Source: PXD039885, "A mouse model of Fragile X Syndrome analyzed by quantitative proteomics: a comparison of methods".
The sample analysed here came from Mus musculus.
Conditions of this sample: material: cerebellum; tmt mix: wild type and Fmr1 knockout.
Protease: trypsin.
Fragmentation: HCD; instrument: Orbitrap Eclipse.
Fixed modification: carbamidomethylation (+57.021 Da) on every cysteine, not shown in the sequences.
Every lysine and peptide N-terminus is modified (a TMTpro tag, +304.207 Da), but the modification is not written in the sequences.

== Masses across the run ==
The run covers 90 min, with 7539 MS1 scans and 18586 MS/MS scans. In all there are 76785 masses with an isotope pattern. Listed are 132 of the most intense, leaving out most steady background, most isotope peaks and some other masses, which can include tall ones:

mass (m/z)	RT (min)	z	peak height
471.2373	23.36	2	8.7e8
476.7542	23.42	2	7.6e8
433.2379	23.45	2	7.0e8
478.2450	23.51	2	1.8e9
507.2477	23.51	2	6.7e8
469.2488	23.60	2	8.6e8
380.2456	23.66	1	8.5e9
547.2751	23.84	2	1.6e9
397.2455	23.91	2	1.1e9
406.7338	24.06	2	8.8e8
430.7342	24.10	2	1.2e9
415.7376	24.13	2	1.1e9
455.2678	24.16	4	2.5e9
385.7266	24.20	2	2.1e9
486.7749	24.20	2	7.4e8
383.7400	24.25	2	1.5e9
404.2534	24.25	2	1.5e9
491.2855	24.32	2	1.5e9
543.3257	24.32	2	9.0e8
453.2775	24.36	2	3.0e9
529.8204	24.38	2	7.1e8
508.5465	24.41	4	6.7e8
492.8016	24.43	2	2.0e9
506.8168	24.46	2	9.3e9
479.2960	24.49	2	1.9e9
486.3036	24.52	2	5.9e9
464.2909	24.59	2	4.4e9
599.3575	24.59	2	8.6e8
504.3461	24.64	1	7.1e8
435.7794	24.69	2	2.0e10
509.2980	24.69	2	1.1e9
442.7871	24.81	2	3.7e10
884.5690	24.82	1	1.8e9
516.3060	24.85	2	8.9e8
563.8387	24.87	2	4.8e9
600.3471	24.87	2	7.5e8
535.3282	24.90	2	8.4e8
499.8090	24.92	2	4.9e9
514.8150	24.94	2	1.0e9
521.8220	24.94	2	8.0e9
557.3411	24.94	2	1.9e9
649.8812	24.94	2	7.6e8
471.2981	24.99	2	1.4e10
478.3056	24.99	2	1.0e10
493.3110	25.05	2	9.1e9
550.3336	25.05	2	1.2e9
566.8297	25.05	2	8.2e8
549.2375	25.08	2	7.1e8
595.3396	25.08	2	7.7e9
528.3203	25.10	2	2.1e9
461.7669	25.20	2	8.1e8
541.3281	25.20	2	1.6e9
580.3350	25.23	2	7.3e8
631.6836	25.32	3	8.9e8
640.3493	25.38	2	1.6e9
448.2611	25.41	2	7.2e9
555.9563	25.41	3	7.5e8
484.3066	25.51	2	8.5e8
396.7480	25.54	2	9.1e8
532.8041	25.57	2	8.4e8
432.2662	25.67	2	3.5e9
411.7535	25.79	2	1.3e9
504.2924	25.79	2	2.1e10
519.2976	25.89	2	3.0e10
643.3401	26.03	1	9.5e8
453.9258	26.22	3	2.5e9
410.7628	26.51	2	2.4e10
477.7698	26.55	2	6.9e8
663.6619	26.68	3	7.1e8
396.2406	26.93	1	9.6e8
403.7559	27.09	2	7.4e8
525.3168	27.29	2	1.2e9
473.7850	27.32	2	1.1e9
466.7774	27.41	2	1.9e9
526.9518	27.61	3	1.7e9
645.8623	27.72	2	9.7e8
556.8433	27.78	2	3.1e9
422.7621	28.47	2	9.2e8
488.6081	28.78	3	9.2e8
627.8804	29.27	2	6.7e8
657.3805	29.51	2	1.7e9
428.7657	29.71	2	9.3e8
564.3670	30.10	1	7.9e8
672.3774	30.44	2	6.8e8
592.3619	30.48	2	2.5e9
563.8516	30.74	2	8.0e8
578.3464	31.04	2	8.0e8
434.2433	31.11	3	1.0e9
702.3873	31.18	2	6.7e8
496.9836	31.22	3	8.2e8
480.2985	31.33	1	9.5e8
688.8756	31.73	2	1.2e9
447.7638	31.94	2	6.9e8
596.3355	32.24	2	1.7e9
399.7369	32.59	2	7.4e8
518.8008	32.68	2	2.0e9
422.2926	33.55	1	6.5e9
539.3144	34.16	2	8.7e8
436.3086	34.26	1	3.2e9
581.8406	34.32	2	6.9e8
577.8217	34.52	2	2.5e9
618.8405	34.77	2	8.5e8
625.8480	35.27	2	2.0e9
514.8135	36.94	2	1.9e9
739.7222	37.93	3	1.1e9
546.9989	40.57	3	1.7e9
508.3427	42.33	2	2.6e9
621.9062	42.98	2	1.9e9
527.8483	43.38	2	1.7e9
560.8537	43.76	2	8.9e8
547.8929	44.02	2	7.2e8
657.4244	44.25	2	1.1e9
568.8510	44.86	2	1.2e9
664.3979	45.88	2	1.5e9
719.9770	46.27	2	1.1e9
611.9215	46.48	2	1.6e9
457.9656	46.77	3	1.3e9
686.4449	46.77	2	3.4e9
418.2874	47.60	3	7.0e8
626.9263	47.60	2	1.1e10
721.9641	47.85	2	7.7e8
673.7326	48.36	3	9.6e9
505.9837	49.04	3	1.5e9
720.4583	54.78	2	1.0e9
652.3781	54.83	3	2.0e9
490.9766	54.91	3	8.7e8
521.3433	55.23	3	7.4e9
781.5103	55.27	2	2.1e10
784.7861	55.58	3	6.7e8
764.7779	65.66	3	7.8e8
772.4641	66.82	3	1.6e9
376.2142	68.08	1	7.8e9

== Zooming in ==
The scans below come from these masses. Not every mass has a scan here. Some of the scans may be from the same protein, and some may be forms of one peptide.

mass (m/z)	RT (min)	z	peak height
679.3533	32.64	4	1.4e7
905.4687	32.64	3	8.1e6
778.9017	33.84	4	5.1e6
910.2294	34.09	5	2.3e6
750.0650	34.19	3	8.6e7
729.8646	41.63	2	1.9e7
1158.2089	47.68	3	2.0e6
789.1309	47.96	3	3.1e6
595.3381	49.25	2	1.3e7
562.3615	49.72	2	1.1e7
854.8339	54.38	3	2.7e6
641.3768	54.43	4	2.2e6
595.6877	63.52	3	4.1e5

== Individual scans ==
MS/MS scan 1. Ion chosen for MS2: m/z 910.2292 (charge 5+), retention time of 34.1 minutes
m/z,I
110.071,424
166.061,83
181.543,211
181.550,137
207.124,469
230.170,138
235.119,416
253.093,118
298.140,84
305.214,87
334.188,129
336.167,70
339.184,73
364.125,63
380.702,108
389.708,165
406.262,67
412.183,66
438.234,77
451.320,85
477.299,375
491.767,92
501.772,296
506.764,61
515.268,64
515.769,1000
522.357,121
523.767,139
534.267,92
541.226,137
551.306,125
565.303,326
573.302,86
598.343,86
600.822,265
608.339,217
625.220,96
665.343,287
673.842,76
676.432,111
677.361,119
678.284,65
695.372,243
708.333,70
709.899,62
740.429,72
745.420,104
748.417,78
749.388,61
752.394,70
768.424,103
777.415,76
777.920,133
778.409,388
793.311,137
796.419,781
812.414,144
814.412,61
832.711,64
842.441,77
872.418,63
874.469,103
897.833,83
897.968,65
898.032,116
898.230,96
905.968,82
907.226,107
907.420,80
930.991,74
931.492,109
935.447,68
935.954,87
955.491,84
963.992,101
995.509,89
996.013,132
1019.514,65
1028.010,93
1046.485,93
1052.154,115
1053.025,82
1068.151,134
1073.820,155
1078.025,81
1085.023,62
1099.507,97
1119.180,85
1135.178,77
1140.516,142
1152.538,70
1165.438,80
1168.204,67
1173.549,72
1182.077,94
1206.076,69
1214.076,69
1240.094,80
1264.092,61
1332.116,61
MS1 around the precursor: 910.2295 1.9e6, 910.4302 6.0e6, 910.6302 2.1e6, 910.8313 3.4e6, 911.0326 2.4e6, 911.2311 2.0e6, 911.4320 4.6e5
Peak annotations:
* 451.320 = y1 +K
* 522.357 = y2 +A
* 740.429 = y4 +AM(+15.99)
* 598.343 = y8^2
* 777.415 = y12^2
* 905.968 = y15^2 +GAE
* 1085.023 = y18^2 +DEN
* 406.262 = b1 +T
* 477.299 = b2 +A
* 608.339 = b3 +M
* 695.372 = b4 +S
* 796.419 = b5 +T
* 515.769 = b7^2 +PH
* 565.303 = b8^2 +V
* 600.822 = b9^2 +A
* 665.343 = b10^2 +E
* 749.388 = b12^2 +PA
* 935.447 = b15^2 +ENE
* 676.432 = y4-CH4SO
* 745.420 = y12-CH4SO^2
* 1053.025 = y18-CH4SO^2
* 677.361 = b4-H2O
* 778.409 = b5-H2O
* 506.764 = b7-H2O^2
* 768.424 = a5
* 298.140 = internal AEP
* 334.188 = internal PHV
* 336.167 = internal TPH
* 412.183 = internal PAEN
* 534.267 = internal PHVAE
* 541.226 = internal PAENE
* 678.284 = internal PAENEH
* 110.071 = imm H
* 305.214 = intact tag
* 777.920 = y12^2 isotope
* 935.954 = b15^2 isotope
Match: TAMSTPHVAEPAENEHDEQDENGAEASAELRADAM(+15.99)AK (confidence 0.99)
Source protein: Moesin (Msn, P26041)

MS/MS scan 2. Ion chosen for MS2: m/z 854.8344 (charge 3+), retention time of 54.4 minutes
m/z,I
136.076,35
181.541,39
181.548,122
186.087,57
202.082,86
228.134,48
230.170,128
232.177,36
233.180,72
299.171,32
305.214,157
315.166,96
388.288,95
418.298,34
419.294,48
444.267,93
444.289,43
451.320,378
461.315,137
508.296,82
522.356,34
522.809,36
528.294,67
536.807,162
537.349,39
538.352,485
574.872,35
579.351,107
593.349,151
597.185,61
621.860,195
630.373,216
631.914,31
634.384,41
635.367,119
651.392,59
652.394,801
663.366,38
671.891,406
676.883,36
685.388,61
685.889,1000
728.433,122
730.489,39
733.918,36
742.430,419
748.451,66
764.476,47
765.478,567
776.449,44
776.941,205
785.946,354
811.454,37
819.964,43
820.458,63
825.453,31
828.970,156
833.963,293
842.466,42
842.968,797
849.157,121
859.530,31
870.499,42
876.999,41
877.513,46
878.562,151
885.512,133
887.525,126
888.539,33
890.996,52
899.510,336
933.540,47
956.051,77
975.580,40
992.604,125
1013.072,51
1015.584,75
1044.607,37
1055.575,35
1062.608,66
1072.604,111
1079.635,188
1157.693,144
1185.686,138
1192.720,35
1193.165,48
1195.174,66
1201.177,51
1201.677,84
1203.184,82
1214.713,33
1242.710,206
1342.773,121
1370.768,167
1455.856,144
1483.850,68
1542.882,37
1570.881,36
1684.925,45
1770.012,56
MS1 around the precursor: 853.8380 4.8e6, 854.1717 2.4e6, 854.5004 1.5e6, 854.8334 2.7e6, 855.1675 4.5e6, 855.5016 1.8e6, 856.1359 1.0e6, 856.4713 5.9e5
Peak annotations:
* 451.320 = y1 +K
* 538.352 = y2 +S
* 652.394 = y3 +N
* 765.478 = y4 +L
* 878.562 = y5 +L
* 992.604 = y6 +N
* 1079.635 = y7 +S
* 1192.720 = y8 +L
* 461.315 = b1 +R
* 887.525 = b5
* 444.267 = b5^2
* 1015.584 = b6 +Q
* 508.296 = b6^2
* 1072.604 = b7 +G
* 536.807 = b7^2
* 1185.686 = b8 +L
* 593.349 = b8^2
* 1242.710 = b9 +G
* 621.860 = b9^2
* 1370.768 = b10 +Q
* 685.889 = b10^2
* 1483.850 = b11 +L
* 742.430 = b11^2
* 1570.881 = b12 +S
* 785.946 = b12^2
* 1684.925 = b13 +N
* 842.968 = b13^2
* 899.510 = b14^2 +L
* 956.051 = b15^2 +L
* 1013.072 = b16^2 +N
* 634.384 = y3-H2O
* 635.367 = y3-NH3
* 748.451 = y4-NH3
* 975.580 = y6-NH3
* 1062.608 = y7-NH3
* 870.499 = b5-NH3
* 1055.575 = b7-NH3
* 528.294 = b7-NH3^2
* 676.883 = b10-H2O^2
* 733.918 = b11-NH3^2
* 776.941 = b12-H2O^2
* 833.963 = b13-H2O^2
* 890.996 = b14-NH3^2
* 859.530 = a5
* 1044.607 = a7
* 1157.693 = a8
* 1214.713 = a9
* 1342.773 = a10
* 1455.856 = a11
* 1542.882 = a12
* 849.157 = prec-NH3^3
* 186.087 = internal QG
* 202.082 = internal SN
* 228.134 = internal NL
* 299.171 = internal QGL
* 315.166 = internal LSN
* 305.214 = intact tag
Match: RPTVEQGLGQLSNLLNSK (confidence 0.99)
Source protein: Plexin-B1 (Plxnb1, Q8CJH3)

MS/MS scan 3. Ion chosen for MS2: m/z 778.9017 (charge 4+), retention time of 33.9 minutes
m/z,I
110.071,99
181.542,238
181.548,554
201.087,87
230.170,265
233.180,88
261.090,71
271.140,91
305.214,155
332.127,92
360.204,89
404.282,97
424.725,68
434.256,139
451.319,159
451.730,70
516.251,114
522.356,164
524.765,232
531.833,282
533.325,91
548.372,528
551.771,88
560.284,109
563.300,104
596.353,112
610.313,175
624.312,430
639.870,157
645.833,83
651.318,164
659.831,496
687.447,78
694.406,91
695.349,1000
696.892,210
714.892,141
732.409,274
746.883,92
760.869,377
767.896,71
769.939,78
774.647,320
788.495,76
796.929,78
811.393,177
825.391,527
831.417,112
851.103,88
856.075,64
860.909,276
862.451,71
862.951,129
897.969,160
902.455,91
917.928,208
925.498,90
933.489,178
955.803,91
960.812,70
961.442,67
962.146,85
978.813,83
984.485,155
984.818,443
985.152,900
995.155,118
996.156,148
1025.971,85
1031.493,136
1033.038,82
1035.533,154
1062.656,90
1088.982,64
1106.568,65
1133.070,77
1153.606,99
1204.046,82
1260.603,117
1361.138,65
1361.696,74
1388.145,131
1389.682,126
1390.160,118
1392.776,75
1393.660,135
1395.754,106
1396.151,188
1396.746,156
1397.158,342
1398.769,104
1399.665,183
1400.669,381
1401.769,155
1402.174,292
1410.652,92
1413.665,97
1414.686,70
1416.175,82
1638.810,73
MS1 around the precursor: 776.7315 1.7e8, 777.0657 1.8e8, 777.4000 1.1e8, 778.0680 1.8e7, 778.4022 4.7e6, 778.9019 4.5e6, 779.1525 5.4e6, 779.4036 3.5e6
Peak annotations:
* 451.319 = y1 +K
* 548.372 = y2 +P
* 1062.656 = y7
* 531.833 = y7^2
* 596.353 = y8^2 +E
* 639.870 = y9^2 +S
* 1392.776 = y10 +N
* 696.892 = y10^2
* 732.409 = y11^2 +A
* 796.929 = y12^2 +E
* 862.451 = y13^2 +M
* 897.969 = y14^2 +A
* 933.489 = y15^2 +A
* 1033.038 = y17^2 +AQ
* 1133.070 = y19^2 +AE
* 434.256 = b1 +E
* 563.300 = b2 +E
* 360.204 = b3^2 +R
* 424.725 = b4^2 +E
* 524.765 = b6^2 +AE
* 560.284 = b7^2 +A
* 624.312 = b8^2 +Q
* 659.831 = b9^2 +A
* 1389.682 = b10 +A
* 695.349 = b10^2
* 760.869 = b11^2 +M
* 825.391 = b12^2 +E
* 860.909 = b13^2 +A
* 917.928 = b14^2 +N
* 961.442 = b15^2 +S
* 1025.971 = b16^2 +E
* 687.447 = y3-NH3
* 788.495 = y4-NH3
* 831.417 = b4-NH3
* 902.455 = b5-NH3
* 451.730 = b5-NH3^2
* 1031.493 = b6-NH3
* 516.251 = b6-NH3^2
* 551.771 = b7-NH3^2
* 651.318 = b9-NH3^2
* 1088.982 = b18-H2O^2
* 1361.696 = a10
* 774.647 = prec-NH3^4
* 201.087 = internal EA
* 261.090 = internal ME
* 271.140 = internal AQA
* 332.127 = internal AME
* 305.214 = intact tag
* 862.951 = y13^2 isotope
Match: EEREAEAQAAMEANSEGSLTRPK (confidence 0.99)
Source protein: Complexin-1 (Cplx1, P63040)

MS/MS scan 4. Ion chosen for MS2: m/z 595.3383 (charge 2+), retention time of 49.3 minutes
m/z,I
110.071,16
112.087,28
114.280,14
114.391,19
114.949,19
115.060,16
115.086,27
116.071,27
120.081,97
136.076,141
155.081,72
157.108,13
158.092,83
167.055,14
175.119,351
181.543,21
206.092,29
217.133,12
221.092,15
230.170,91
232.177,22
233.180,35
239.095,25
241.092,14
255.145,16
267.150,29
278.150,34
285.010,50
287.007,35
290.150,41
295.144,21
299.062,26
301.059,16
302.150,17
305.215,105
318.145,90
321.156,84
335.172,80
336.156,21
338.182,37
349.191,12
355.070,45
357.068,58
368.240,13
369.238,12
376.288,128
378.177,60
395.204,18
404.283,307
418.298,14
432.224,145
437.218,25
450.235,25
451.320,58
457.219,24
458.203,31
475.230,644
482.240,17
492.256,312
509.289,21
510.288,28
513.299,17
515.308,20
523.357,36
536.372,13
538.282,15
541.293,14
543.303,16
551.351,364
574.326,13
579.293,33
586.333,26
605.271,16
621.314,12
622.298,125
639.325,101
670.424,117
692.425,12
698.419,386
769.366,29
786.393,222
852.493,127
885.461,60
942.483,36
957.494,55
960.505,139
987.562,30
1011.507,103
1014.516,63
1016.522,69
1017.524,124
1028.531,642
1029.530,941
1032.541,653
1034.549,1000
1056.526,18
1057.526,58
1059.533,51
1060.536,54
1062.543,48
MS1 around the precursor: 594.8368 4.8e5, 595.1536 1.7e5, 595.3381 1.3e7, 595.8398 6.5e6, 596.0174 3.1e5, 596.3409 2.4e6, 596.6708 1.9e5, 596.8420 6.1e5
Peak annotations:
* 175.119 = y1 +R
* 338.182 = y2 +Y
* 395.204 = y3 +G
* 492.256 = y4 +P
* 639.325 = y5 +F
* 786.393 = y6 +F
* 404.283 = b1 +V
* 551.351 = b2 +F
* 698.419 = b3 +F
* 852.493 = b5 +PG
* 157.108 = y1-H2O
* 158.092 = y1-NH3
* 321.156 = y2-NH3
* 378.177 = y3-NH3
* 475.230 = y4-NH3
* 622.298 = y5-NH3
* 769.366 = y6-NH3
* 376.288 = a1
* 523.357 = a2
* 670.424 = a3
* 586.333 = prec-H2O^2
* 302.150 = internal FPG
* 318.145 = internal PGY
* 112.087 = imm R-NH3
* 120.081 = imm F
* 136.076 = imm Y
* 305.215 = intact tag
Match: VFFPGYR (confidence 0.99)
Source protein: Plexin-B1 (Plxnb1, Q8CJH3)

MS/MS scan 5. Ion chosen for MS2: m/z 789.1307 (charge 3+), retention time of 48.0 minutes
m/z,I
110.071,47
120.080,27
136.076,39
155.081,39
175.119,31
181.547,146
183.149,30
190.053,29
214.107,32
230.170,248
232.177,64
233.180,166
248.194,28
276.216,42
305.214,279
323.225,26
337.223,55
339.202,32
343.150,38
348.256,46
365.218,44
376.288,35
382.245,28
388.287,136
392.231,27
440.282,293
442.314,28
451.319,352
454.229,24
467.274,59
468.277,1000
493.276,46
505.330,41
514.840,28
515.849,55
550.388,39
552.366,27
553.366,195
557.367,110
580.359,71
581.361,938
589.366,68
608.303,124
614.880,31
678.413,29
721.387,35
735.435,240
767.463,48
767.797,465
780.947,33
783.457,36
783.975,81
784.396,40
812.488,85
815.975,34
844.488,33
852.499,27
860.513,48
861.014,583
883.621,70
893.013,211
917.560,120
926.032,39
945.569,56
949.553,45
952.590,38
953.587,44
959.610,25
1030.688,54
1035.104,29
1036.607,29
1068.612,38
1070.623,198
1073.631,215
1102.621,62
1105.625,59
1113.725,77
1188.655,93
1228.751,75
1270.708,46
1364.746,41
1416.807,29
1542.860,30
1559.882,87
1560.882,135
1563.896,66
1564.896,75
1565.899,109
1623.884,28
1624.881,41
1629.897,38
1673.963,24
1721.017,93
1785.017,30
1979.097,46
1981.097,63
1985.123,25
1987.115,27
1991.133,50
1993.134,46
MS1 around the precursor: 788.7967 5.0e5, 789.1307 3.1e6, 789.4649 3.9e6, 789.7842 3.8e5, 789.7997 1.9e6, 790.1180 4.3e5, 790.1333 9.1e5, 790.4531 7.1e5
Peak annotations:
* 451.319 = y1 +K
* 883.621 = y2 +K
* 442.314 = y2^2
* 1030.688 = y3 +F
* 515.849 = y3^2
* 589.366 = y4^2 +M(+15.99)
* 815.975 = y8^2
* 844.488 = y9^2 +G
* 1785.017 = y10 +P
* 893.013 = y10^2
* 949.553 = y11^2 +L
* 468.277 = b1 +Y
* 581.361 = b2 +L
* 678.413 = b3 +P
* 735.435 = b4 +G
* 945.569 = b6 +PL
* 1073.631 = b7 +Q
* 1188.655 = b8 +D
* 1113.725 = y4-CH4SO
* 557.367 = y4-CH4SO^2
* 1228.751 = y5-CH4SO
* 783.975 = y8-CH4SO^2
* 812.488 = y9-CH4SO^2
* 1721.017 = y10-CH4SO
* 861.014 = y10-CH4SO^2
* 917.560 = y11-CH4SO^2
* 440.282 = a1
* 553.366 = a2
* 767.797 = prec-CH4SO^3
* 783.457 = prec-NH3^3
* 155.081 = internal PG
* 339.202 = internal PLQ
* 365.218 = internal LPGP
* 454.229 = internal PLQD
* 493.276 = internal PGPLQ
* 608.303 = internal PGPLQD
* 120.080 = imm F
* 136.076 = imm Y
* 305.214 = intact tag
Match: YLPGPLQDM(+15.99)FKK (confidence 0.99)
Source protein: Complexin-1 (Cplx1, P63040) (or a close relative)

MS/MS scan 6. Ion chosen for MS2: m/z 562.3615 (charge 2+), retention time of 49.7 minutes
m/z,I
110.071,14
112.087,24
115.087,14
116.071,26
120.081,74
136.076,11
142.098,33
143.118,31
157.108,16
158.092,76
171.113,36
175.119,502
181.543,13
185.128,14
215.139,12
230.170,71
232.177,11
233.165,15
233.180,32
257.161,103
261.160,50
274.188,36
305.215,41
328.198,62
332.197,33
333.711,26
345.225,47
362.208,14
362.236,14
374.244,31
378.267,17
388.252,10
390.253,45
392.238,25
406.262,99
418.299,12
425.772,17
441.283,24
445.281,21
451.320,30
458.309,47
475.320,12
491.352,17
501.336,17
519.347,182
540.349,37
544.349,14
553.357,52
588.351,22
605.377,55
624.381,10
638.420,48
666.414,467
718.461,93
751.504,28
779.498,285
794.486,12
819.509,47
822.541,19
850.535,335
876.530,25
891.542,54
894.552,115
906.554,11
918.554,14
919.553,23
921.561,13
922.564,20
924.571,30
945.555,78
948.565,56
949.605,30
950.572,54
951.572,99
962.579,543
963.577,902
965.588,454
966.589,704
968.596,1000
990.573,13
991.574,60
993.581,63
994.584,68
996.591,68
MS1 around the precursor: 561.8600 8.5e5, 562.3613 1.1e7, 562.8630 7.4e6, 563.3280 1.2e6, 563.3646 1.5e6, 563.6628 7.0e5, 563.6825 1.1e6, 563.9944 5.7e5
Peak annotations:
* 175.119 = y1 +R
* 274.188 = y2 +V
* 345.225 = y3 +A
* 458.309 = y4 +L
* 605.377 = y5 +F
* 718.461 = y6 +L
* 406.262 = b1 +T
* 519.347 = b2 +L
* 666.414 = b3 +F
* 779.498 = b4 +L
* 850.535 = b5 +A
* 949.605 = b6 +V
* 157.108 = y1-H2O
* 158.092 = y1-NH3
* 257.161 = y2-NH3
* 328.198 = y3-NH3
* 441.283 = y4-NH3
* 588.351 = y5-NH3
* 501.336 = b2-H2O
* 378.267 = a1
* 491.352 = a2
* 638.420 = a3
* 751.504 = a4
* 822.541 = a5
* 553.357 = prec-H2O^2
* 332.197 = internal FLA
* 374.244 = internal LFL
* 445.281 = internal LFLA
* 112.087 = imm R-NH3
* 120.081 = imm F
* 305.215 = intact tag
Match: TLFLAVR (confidence 0.99)
Source protein: Activator of 90 kDa heat shock protein ATPase homolog 1 (Ahsa1, Q8BK64)

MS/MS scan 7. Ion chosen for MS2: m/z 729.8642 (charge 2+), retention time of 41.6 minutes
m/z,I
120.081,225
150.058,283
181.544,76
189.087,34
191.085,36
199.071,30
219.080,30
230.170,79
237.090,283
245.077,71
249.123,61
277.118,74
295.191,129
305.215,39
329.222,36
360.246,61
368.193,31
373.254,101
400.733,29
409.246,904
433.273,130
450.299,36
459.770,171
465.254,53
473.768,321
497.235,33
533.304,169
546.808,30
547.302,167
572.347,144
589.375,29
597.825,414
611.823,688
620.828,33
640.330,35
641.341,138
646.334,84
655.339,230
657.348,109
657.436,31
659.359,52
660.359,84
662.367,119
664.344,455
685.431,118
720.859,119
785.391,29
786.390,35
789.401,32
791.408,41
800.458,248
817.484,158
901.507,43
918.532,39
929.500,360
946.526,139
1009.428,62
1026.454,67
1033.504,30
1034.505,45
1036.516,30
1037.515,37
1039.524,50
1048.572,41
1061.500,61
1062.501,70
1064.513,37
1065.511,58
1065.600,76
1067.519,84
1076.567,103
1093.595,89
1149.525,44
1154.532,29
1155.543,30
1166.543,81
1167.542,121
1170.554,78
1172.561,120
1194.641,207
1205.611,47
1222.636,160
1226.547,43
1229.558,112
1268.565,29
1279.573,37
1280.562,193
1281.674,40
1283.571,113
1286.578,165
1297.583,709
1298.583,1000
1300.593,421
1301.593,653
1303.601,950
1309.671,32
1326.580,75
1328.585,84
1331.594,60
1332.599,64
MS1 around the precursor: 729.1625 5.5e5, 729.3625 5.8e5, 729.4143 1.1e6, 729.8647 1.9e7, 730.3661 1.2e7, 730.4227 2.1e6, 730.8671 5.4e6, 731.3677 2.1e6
Peak annotations:
* 150.058 = y1 +M
* 237.090 = y2 +S
* 1026.454 = y8
* 433.273 = b1 +Q
* 589.375 = b2 +R
* 817.484 = b4 +ID
* 409.246 = b4^2
* 946.526 = b5 +E
* 473.768 = b5^2
* 1093.595 = b6 +F
* 547.302 = b6^2
* 1222.636 = b7 +E
* 611.823 = b7^2
* 1309.671 = b8 +S
* 655.339 = b8^2
* 219.080 = y2-H2O
* 1009.428 = y8-NH3
* 572.347 = b2-NH3
* 685.431 = b3-NH3
* 800.458 = b4-NH3
* 400.733 = b4-NH3^2
* 929.500 = b5-NH3
* 465.254 = b5-NH3^2
* 1076.567 = b6-NH3
* 1205.611 = b7-NH3
* 646.334 = b8-H2O^2
* 918.532 = a5
* 1065.600 = a6
* 1194.641 = a7
* 1281.674 = a8
* 720.859 = prec-H2O^2
* 120.081 = imm F
* 305.215 = intact tag
Match: QRIDEFESM (confidence 0.98)
Source protein: Moesin (Msn, P26041) (or a close relative)

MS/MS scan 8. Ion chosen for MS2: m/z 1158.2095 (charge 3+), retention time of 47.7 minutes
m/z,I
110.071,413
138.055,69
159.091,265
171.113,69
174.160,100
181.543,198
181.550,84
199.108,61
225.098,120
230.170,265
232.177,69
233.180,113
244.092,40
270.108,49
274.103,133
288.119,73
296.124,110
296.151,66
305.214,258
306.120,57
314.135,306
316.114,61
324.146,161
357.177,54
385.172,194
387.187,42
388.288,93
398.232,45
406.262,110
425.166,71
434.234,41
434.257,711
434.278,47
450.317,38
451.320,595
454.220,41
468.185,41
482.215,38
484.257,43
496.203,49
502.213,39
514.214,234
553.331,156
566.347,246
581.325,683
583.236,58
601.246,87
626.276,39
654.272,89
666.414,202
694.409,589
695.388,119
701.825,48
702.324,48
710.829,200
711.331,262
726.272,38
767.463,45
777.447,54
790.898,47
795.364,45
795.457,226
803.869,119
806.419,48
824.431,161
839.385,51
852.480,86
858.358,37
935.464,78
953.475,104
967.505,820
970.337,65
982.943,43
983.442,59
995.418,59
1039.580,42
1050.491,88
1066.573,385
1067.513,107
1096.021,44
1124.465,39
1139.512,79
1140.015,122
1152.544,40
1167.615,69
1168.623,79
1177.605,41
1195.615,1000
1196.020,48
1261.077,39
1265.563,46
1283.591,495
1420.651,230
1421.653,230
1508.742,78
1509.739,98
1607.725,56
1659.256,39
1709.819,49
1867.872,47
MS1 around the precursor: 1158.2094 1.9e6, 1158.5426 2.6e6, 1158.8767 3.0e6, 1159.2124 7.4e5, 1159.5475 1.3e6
Peak annotations:
* 451.320 = y1 +K
* 566.347 = y2 +D
* 695.388 = y3 +E
* 824.431 = y4 +E
* 953.475 = y5 +E
* 1067.513 = y6 +N
* 1283.591 = y8 +SE
* 1420.651 = y9 +H
* 710.829 = y9^2
* 803.869 = y10^2 +W
* 839.385 = y11^2 +A
* 982.943 = y14^2 +AES
* 1139.512 = y17^2 +PTD
* 434.257 = b1 +E
* 581.325 = b2 +F
* 694.409 = b3 +I
* 795.457 = b4 +T
* 852.480 = b5 +G
* 967.505 = b6 +D
* 1066.573 = b7 +V
* 1195.615 = b8 +E
* 1508.742 = b11 +PTD
* 806.419 = y4-H2O
* 935.464 = y5-H2O
* 1050.491 = y6-NH3
* 701.825 = y9-H2O^2
* 777.447 = b4-H2O
* 1177.605 = b8-H2O
* 406.262 = a1
* 553.331 = a2
* 666.414 = a3
* 767.463 = a4
* 1167.615 = a8
* 1152.544 = prec-NH3^3
* 171.113 = internal PT-CO
* 199.108 = internal PT
* 225.098 = internal HS
* 244.092 = internal EN
* 270.108 = internal TDA-H2O
* 274.103 = internal TGD
* 288.119 = internal TDA
* 296.124 = internal PTD-H2O
* 296.151 = internal WH-CO
* 314.135 = internal PTD
* 316.114 = internal DAE
* 324.146 = internal WH
* 385.172 = internal PTDA
* 387.187 = internal ITGD
* 468.185 = internal HSEN
* 482.215 = internal SAWH
* 514.214 = internal PTDAE
* 601.246 = internal PTDAES
* 110.071 = imm H
* 159.091 = imm W
* 305.214 = intact tag
* 702.324 = y9-H2O^2 isotope
* 711.331 = y9^2 isotope
* 983.442 = y14^2 isotope
* 1140.015 = y17^2 isotope
* 1168.623 = a8 isotope
* 1421.653 = y9 isotope
* 1509.739 = b11 isotope
Match: EFITGDVEPTDAESAWHSENEEEDK (confidence 0.99)
Source protein: Nucleosome assembly protein 1-like 4 (Nap1l4, Q78ZA7)

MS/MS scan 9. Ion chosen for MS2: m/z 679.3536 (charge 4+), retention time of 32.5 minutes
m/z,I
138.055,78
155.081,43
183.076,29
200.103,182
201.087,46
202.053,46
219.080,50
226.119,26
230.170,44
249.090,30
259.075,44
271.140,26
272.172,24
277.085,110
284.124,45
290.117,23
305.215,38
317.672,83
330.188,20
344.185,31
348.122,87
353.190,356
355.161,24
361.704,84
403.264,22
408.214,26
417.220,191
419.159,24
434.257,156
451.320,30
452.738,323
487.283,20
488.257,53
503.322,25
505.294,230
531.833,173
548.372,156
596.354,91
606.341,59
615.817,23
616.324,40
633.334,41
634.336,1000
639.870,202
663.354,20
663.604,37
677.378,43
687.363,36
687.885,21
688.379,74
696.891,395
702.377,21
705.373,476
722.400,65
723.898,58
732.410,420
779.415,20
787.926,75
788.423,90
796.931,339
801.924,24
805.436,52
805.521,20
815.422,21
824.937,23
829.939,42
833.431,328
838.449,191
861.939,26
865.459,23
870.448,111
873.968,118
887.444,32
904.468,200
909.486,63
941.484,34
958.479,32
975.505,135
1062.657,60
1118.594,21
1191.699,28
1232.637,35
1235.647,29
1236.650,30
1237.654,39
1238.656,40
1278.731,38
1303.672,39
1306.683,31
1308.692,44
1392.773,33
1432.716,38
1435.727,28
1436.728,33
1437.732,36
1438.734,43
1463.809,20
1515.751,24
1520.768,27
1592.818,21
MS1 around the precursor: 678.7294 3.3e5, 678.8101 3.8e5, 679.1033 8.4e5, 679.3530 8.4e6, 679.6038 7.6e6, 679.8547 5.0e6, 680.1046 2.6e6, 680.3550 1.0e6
Relative to scan 3, this peptide measures about 398.19 Da lighter. Recurring here: that scan's y7, y7^2, y8^2, y9^2, y10, y10^2, y11^2 and y12^2.
Peak annotations:
* 451.320 = y1 +K
* 548.372 = y2 +P
* 805.521 = y4 +TR
* 403.264 = y4^2
* 503.322 = y6^2 +SL
* 1062.657 = y7 +G
* 531.833 = y7^2
* 1191.699 = y8 +E
* 596.354 = y8^2
* 1278.731 = y9 +S
* 639.870 = y9^2
* 1392.773 = y10 +N
* 696.891 = y10^2
* 1463.809 = y11 +A
* 732.410 = y11^2
* 796.931 = y12^2 +E
* 870.448 = y13^2 +M(+15.99)
* 941.484 = y15^2 +AA
* 434.257 = b1 +E
* 505.294 = b2 +A
* 634.336 = b3 +E
* 705.373 = b4 +A
* 833.431 = b5 +Q
* 904.468 = b6 +A
* 975.505 = b7 +A
* 687.885 = y10-H2O^2
* 688.379 = y10-NH3^2
* 723.898 = y11-NH3^2
* 787.926 = y12-H2O^2
* 788.423 = y12-NH3^2
* 838.449 = y13-CH4SO^2
* 861.939 = y13-NH3^2
* 909.486 = y15-CH4SO^2
* 487.283 = b2-H2O
* 616.324 = b3-H2O
* 687.363 = b4-H2O
* 815.422 = b5-H2O
* 887.444 = b6-NH3
* 958.479 = b7-NH3
* 606.341 = a3
* 677.378 = a4
* 805.436 = a5
* 663.354 = prec-CH4SO^4
* 183.076 = internal AE-H2O
* 200.103 = internal AQ
* 201.087 = internal AE
* 219.080 = internal AM(+15.99)
* 249.090 = internal M(+15.99)E-CO
* 259.075 = internal M(+15.99)E-H2O
* 271.140 = internal AQA
* 277.085 = internal M(+15.99)E
* 290.117 = internal AAM(+15.99)
* 348.122 = internal AM(+15.99)E
* 419.159 = internal AAM(+15.99)E
* 305.215 = intact tag
* 663.604 = prec-CH4SO^4 isotope
Match: EAEAQAAM(+15.99)EANSEGSLTRPK (confidence 0.99)
Source protein: Complexin-1 (Cplx1, P63040)

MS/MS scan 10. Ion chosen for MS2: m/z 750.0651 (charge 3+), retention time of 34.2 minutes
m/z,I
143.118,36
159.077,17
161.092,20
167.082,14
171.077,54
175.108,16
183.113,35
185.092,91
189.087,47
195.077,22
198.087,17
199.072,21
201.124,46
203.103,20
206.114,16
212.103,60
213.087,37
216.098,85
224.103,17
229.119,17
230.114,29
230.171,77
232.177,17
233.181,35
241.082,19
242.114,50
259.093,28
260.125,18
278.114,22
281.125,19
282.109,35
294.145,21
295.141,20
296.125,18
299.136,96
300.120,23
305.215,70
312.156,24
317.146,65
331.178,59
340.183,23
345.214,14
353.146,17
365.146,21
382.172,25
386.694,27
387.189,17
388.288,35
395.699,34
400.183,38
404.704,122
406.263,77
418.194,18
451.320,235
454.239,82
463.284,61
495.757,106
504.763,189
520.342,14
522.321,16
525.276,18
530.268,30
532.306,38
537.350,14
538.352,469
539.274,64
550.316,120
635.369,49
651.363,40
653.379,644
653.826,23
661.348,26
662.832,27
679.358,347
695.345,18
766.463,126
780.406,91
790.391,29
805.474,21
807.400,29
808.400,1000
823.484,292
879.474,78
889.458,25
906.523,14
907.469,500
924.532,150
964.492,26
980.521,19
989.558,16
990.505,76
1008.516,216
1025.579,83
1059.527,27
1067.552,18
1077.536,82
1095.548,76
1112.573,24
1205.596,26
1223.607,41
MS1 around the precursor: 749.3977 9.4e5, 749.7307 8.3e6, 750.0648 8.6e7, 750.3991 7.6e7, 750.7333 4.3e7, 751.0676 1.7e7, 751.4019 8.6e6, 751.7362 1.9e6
Peak annotations:
* 451.320 = y1 +K
* 538.352 = y2 +S
* 653.379 = y3 +D
* 766.463 = y4 +I
* 823.484 = y5 +G
* 924.532 = y6 +T
* 1025.579 = y7 +T
* 406.263 = b1 +T
* 463.284 = b2 +G
* 550.316 = b3 +S
* 679.358 = b4 +E
* 808.400 = b5 +E
* 907.469 = b6 +V
* 1008.516 = b7 +T
* 1095.548 = b8 +S
* 1223.607 = b9 +Q
* 520.342 = y2-H2O
* 635.369 = y3-H2O
* 805.474 = y5-H2O
* 906.523 = y6-H2O
* 532.306 = b3-H2O
* 661.348 = b4-H2O
* 790.391 = b5-H2O
* 889.458 = b6-H2O
* 990.505 = b7-H2O
* 1077.536 = b8-H2O
* 1205.596 = b9-H2O
* 522.321 = a3
* 651.363 = a4
* 780.406 = a5
* 879.474 = a6
* 980.521 = a7
* 1067.552 = a8
* 159.077 = internal TG
* 161.092 = internal TS-CO
* 171.077 = internal TS-H2O
* 175.108 = internal TT-CO
* 183.113 = internal VT-H2O
* 185.092 = internal TT-H2O
* 189.087 = internal TS
* 198.087 = internal SQ-H2O
* 201.124 = internal VT
* 203.103 = internal TT
* 212.103 = internal QT-H2O
* 216.098 = internal SQ
* 229.119 = internal EV
* 230.114 = internal QT
* 241.082 = internal EE-H2O
* 242.114 = internal TTG-H2O
* 259.093 = internal EE
* 260.125 = internal TTG
* 299.136 = internal TSQ-H2O
* 317.146 = internal TSQ
* 387.189 = internal TGID
* 418.194 = internal TSQT
* 305.215 = intact tag
Match: TGSEEVTSQTTGIDSK (confidence 0.99)
Source protein: Uncharacterized protein (1810009N02Rik, Q9D927)

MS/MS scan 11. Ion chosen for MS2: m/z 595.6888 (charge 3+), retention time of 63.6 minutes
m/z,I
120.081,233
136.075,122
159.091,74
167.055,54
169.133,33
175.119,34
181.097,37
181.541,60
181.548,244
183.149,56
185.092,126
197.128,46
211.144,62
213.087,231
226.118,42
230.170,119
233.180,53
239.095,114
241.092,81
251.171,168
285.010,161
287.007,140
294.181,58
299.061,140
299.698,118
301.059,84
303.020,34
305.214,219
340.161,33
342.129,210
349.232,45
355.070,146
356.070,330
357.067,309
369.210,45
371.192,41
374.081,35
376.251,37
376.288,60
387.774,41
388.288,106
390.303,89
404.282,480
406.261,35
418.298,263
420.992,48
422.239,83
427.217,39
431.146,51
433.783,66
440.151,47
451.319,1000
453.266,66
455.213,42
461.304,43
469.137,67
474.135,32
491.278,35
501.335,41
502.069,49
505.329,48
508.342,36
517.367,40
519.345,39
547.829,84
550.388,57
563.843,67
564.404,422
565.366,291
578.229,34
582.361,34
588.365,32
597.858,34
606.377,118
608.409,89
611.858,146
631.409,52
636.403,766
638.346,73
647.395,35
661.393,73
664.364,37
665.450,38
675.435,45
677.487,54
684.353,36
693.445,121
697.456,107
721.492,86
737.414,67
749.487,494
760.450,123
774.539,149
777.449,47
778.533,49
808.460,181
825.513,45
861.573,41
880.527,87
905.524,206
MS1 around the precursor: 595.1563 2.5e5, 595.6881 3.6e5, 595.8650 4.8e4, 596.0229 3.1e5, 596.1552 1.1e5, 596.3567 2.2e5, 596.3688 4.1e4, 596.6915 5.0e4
Peak annotations:
* 451.319 = y1 +K
* 564.404 = y2 +L
* 693.445 = y3 +E
* 905.524 = y5 +PD
* 453.266 = y5^2
* 418.298 = b1 +L
* 565.366 = b2 +F
* 636.403 = b3 +A
* 749.487 = b4 +I
* 880.527 = b5 +M
* 675.435 = y3-H2O
* 390.303 = a1
* 608.409 = a3
* 721.492 = a4
* 342.129 = internal PDE
* 455.213 = internal PDEL
* 120.081 = imm F
* 305.214 = intact tag
Match: LFAIMPDELK (confidence 0.99)
Source protein: Sorting nexin-13 (Snx13, Q6PHS6)

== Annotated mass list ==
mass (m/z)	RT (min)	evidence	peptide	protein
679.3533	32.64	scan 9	EAEAQAAM(+15.99)EANSEGSLTRPK	Cplx1
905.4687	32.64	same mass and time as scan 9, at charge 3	EAEAQAAM(+15.99)EANSEGSLTRPK	Cplx1
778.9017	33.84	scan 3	EEREAEAQAAMEANSEGSLTRPK	Cplx1
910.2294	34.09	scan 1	TAMSTPHVAEPAENEHDEQDENGAEASAELRADAM(+15.99)AK	Msn
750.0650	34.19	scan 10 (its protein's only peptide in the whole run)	TGSEEVTSQTTGIDSK	Uncharacterized protein (Q9D927) (rests on one peptide)
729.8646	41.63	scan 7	QRIDEFESM	Msn (or a close relative)
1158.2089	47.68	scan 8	EFITGDVEPTDAESAWHSENEEEDK	Nap1l4
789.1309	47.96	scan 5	YLPGPLQDM(+15.99)FKK	Cplx1 (or a close relative)
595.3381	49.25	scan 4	VFFPGYR	Plxnb1
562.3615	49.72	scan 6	TLFLAVR	Ahsa1
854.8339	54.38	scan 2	RPTVEQGLGQLSNLLNSK	Plxnb1
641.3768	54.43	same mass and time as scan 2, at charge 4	RPTVEQGLGQLSNLLNSK	Plxnb1
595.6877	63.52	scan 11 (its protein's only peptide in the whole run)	LFAIMPDELK	Snx13 (rests on one peptide)

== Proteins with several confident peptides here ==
- Scans 1 and 7: 2 peptides of Moesin (Msn, P26041). These scans cover residues 465-501 and 569-577 of its 577 residues. 1 of the peptides could also come from a close relative.
- Scans 2 and 4: 2 peptides of Plexin-B1 (Plxnb1, Q8CJH3). These scans cover residues 1559-1565 and 1580-1597 of its 2119 residues.
- Scans 3, 5 and 9: 3 peptides of Complexin-1 (Cplx1, P63040). These scans cover residues 76-98 and 123-134 of its 134 residues. 1 of the peptides could also come from a close relative.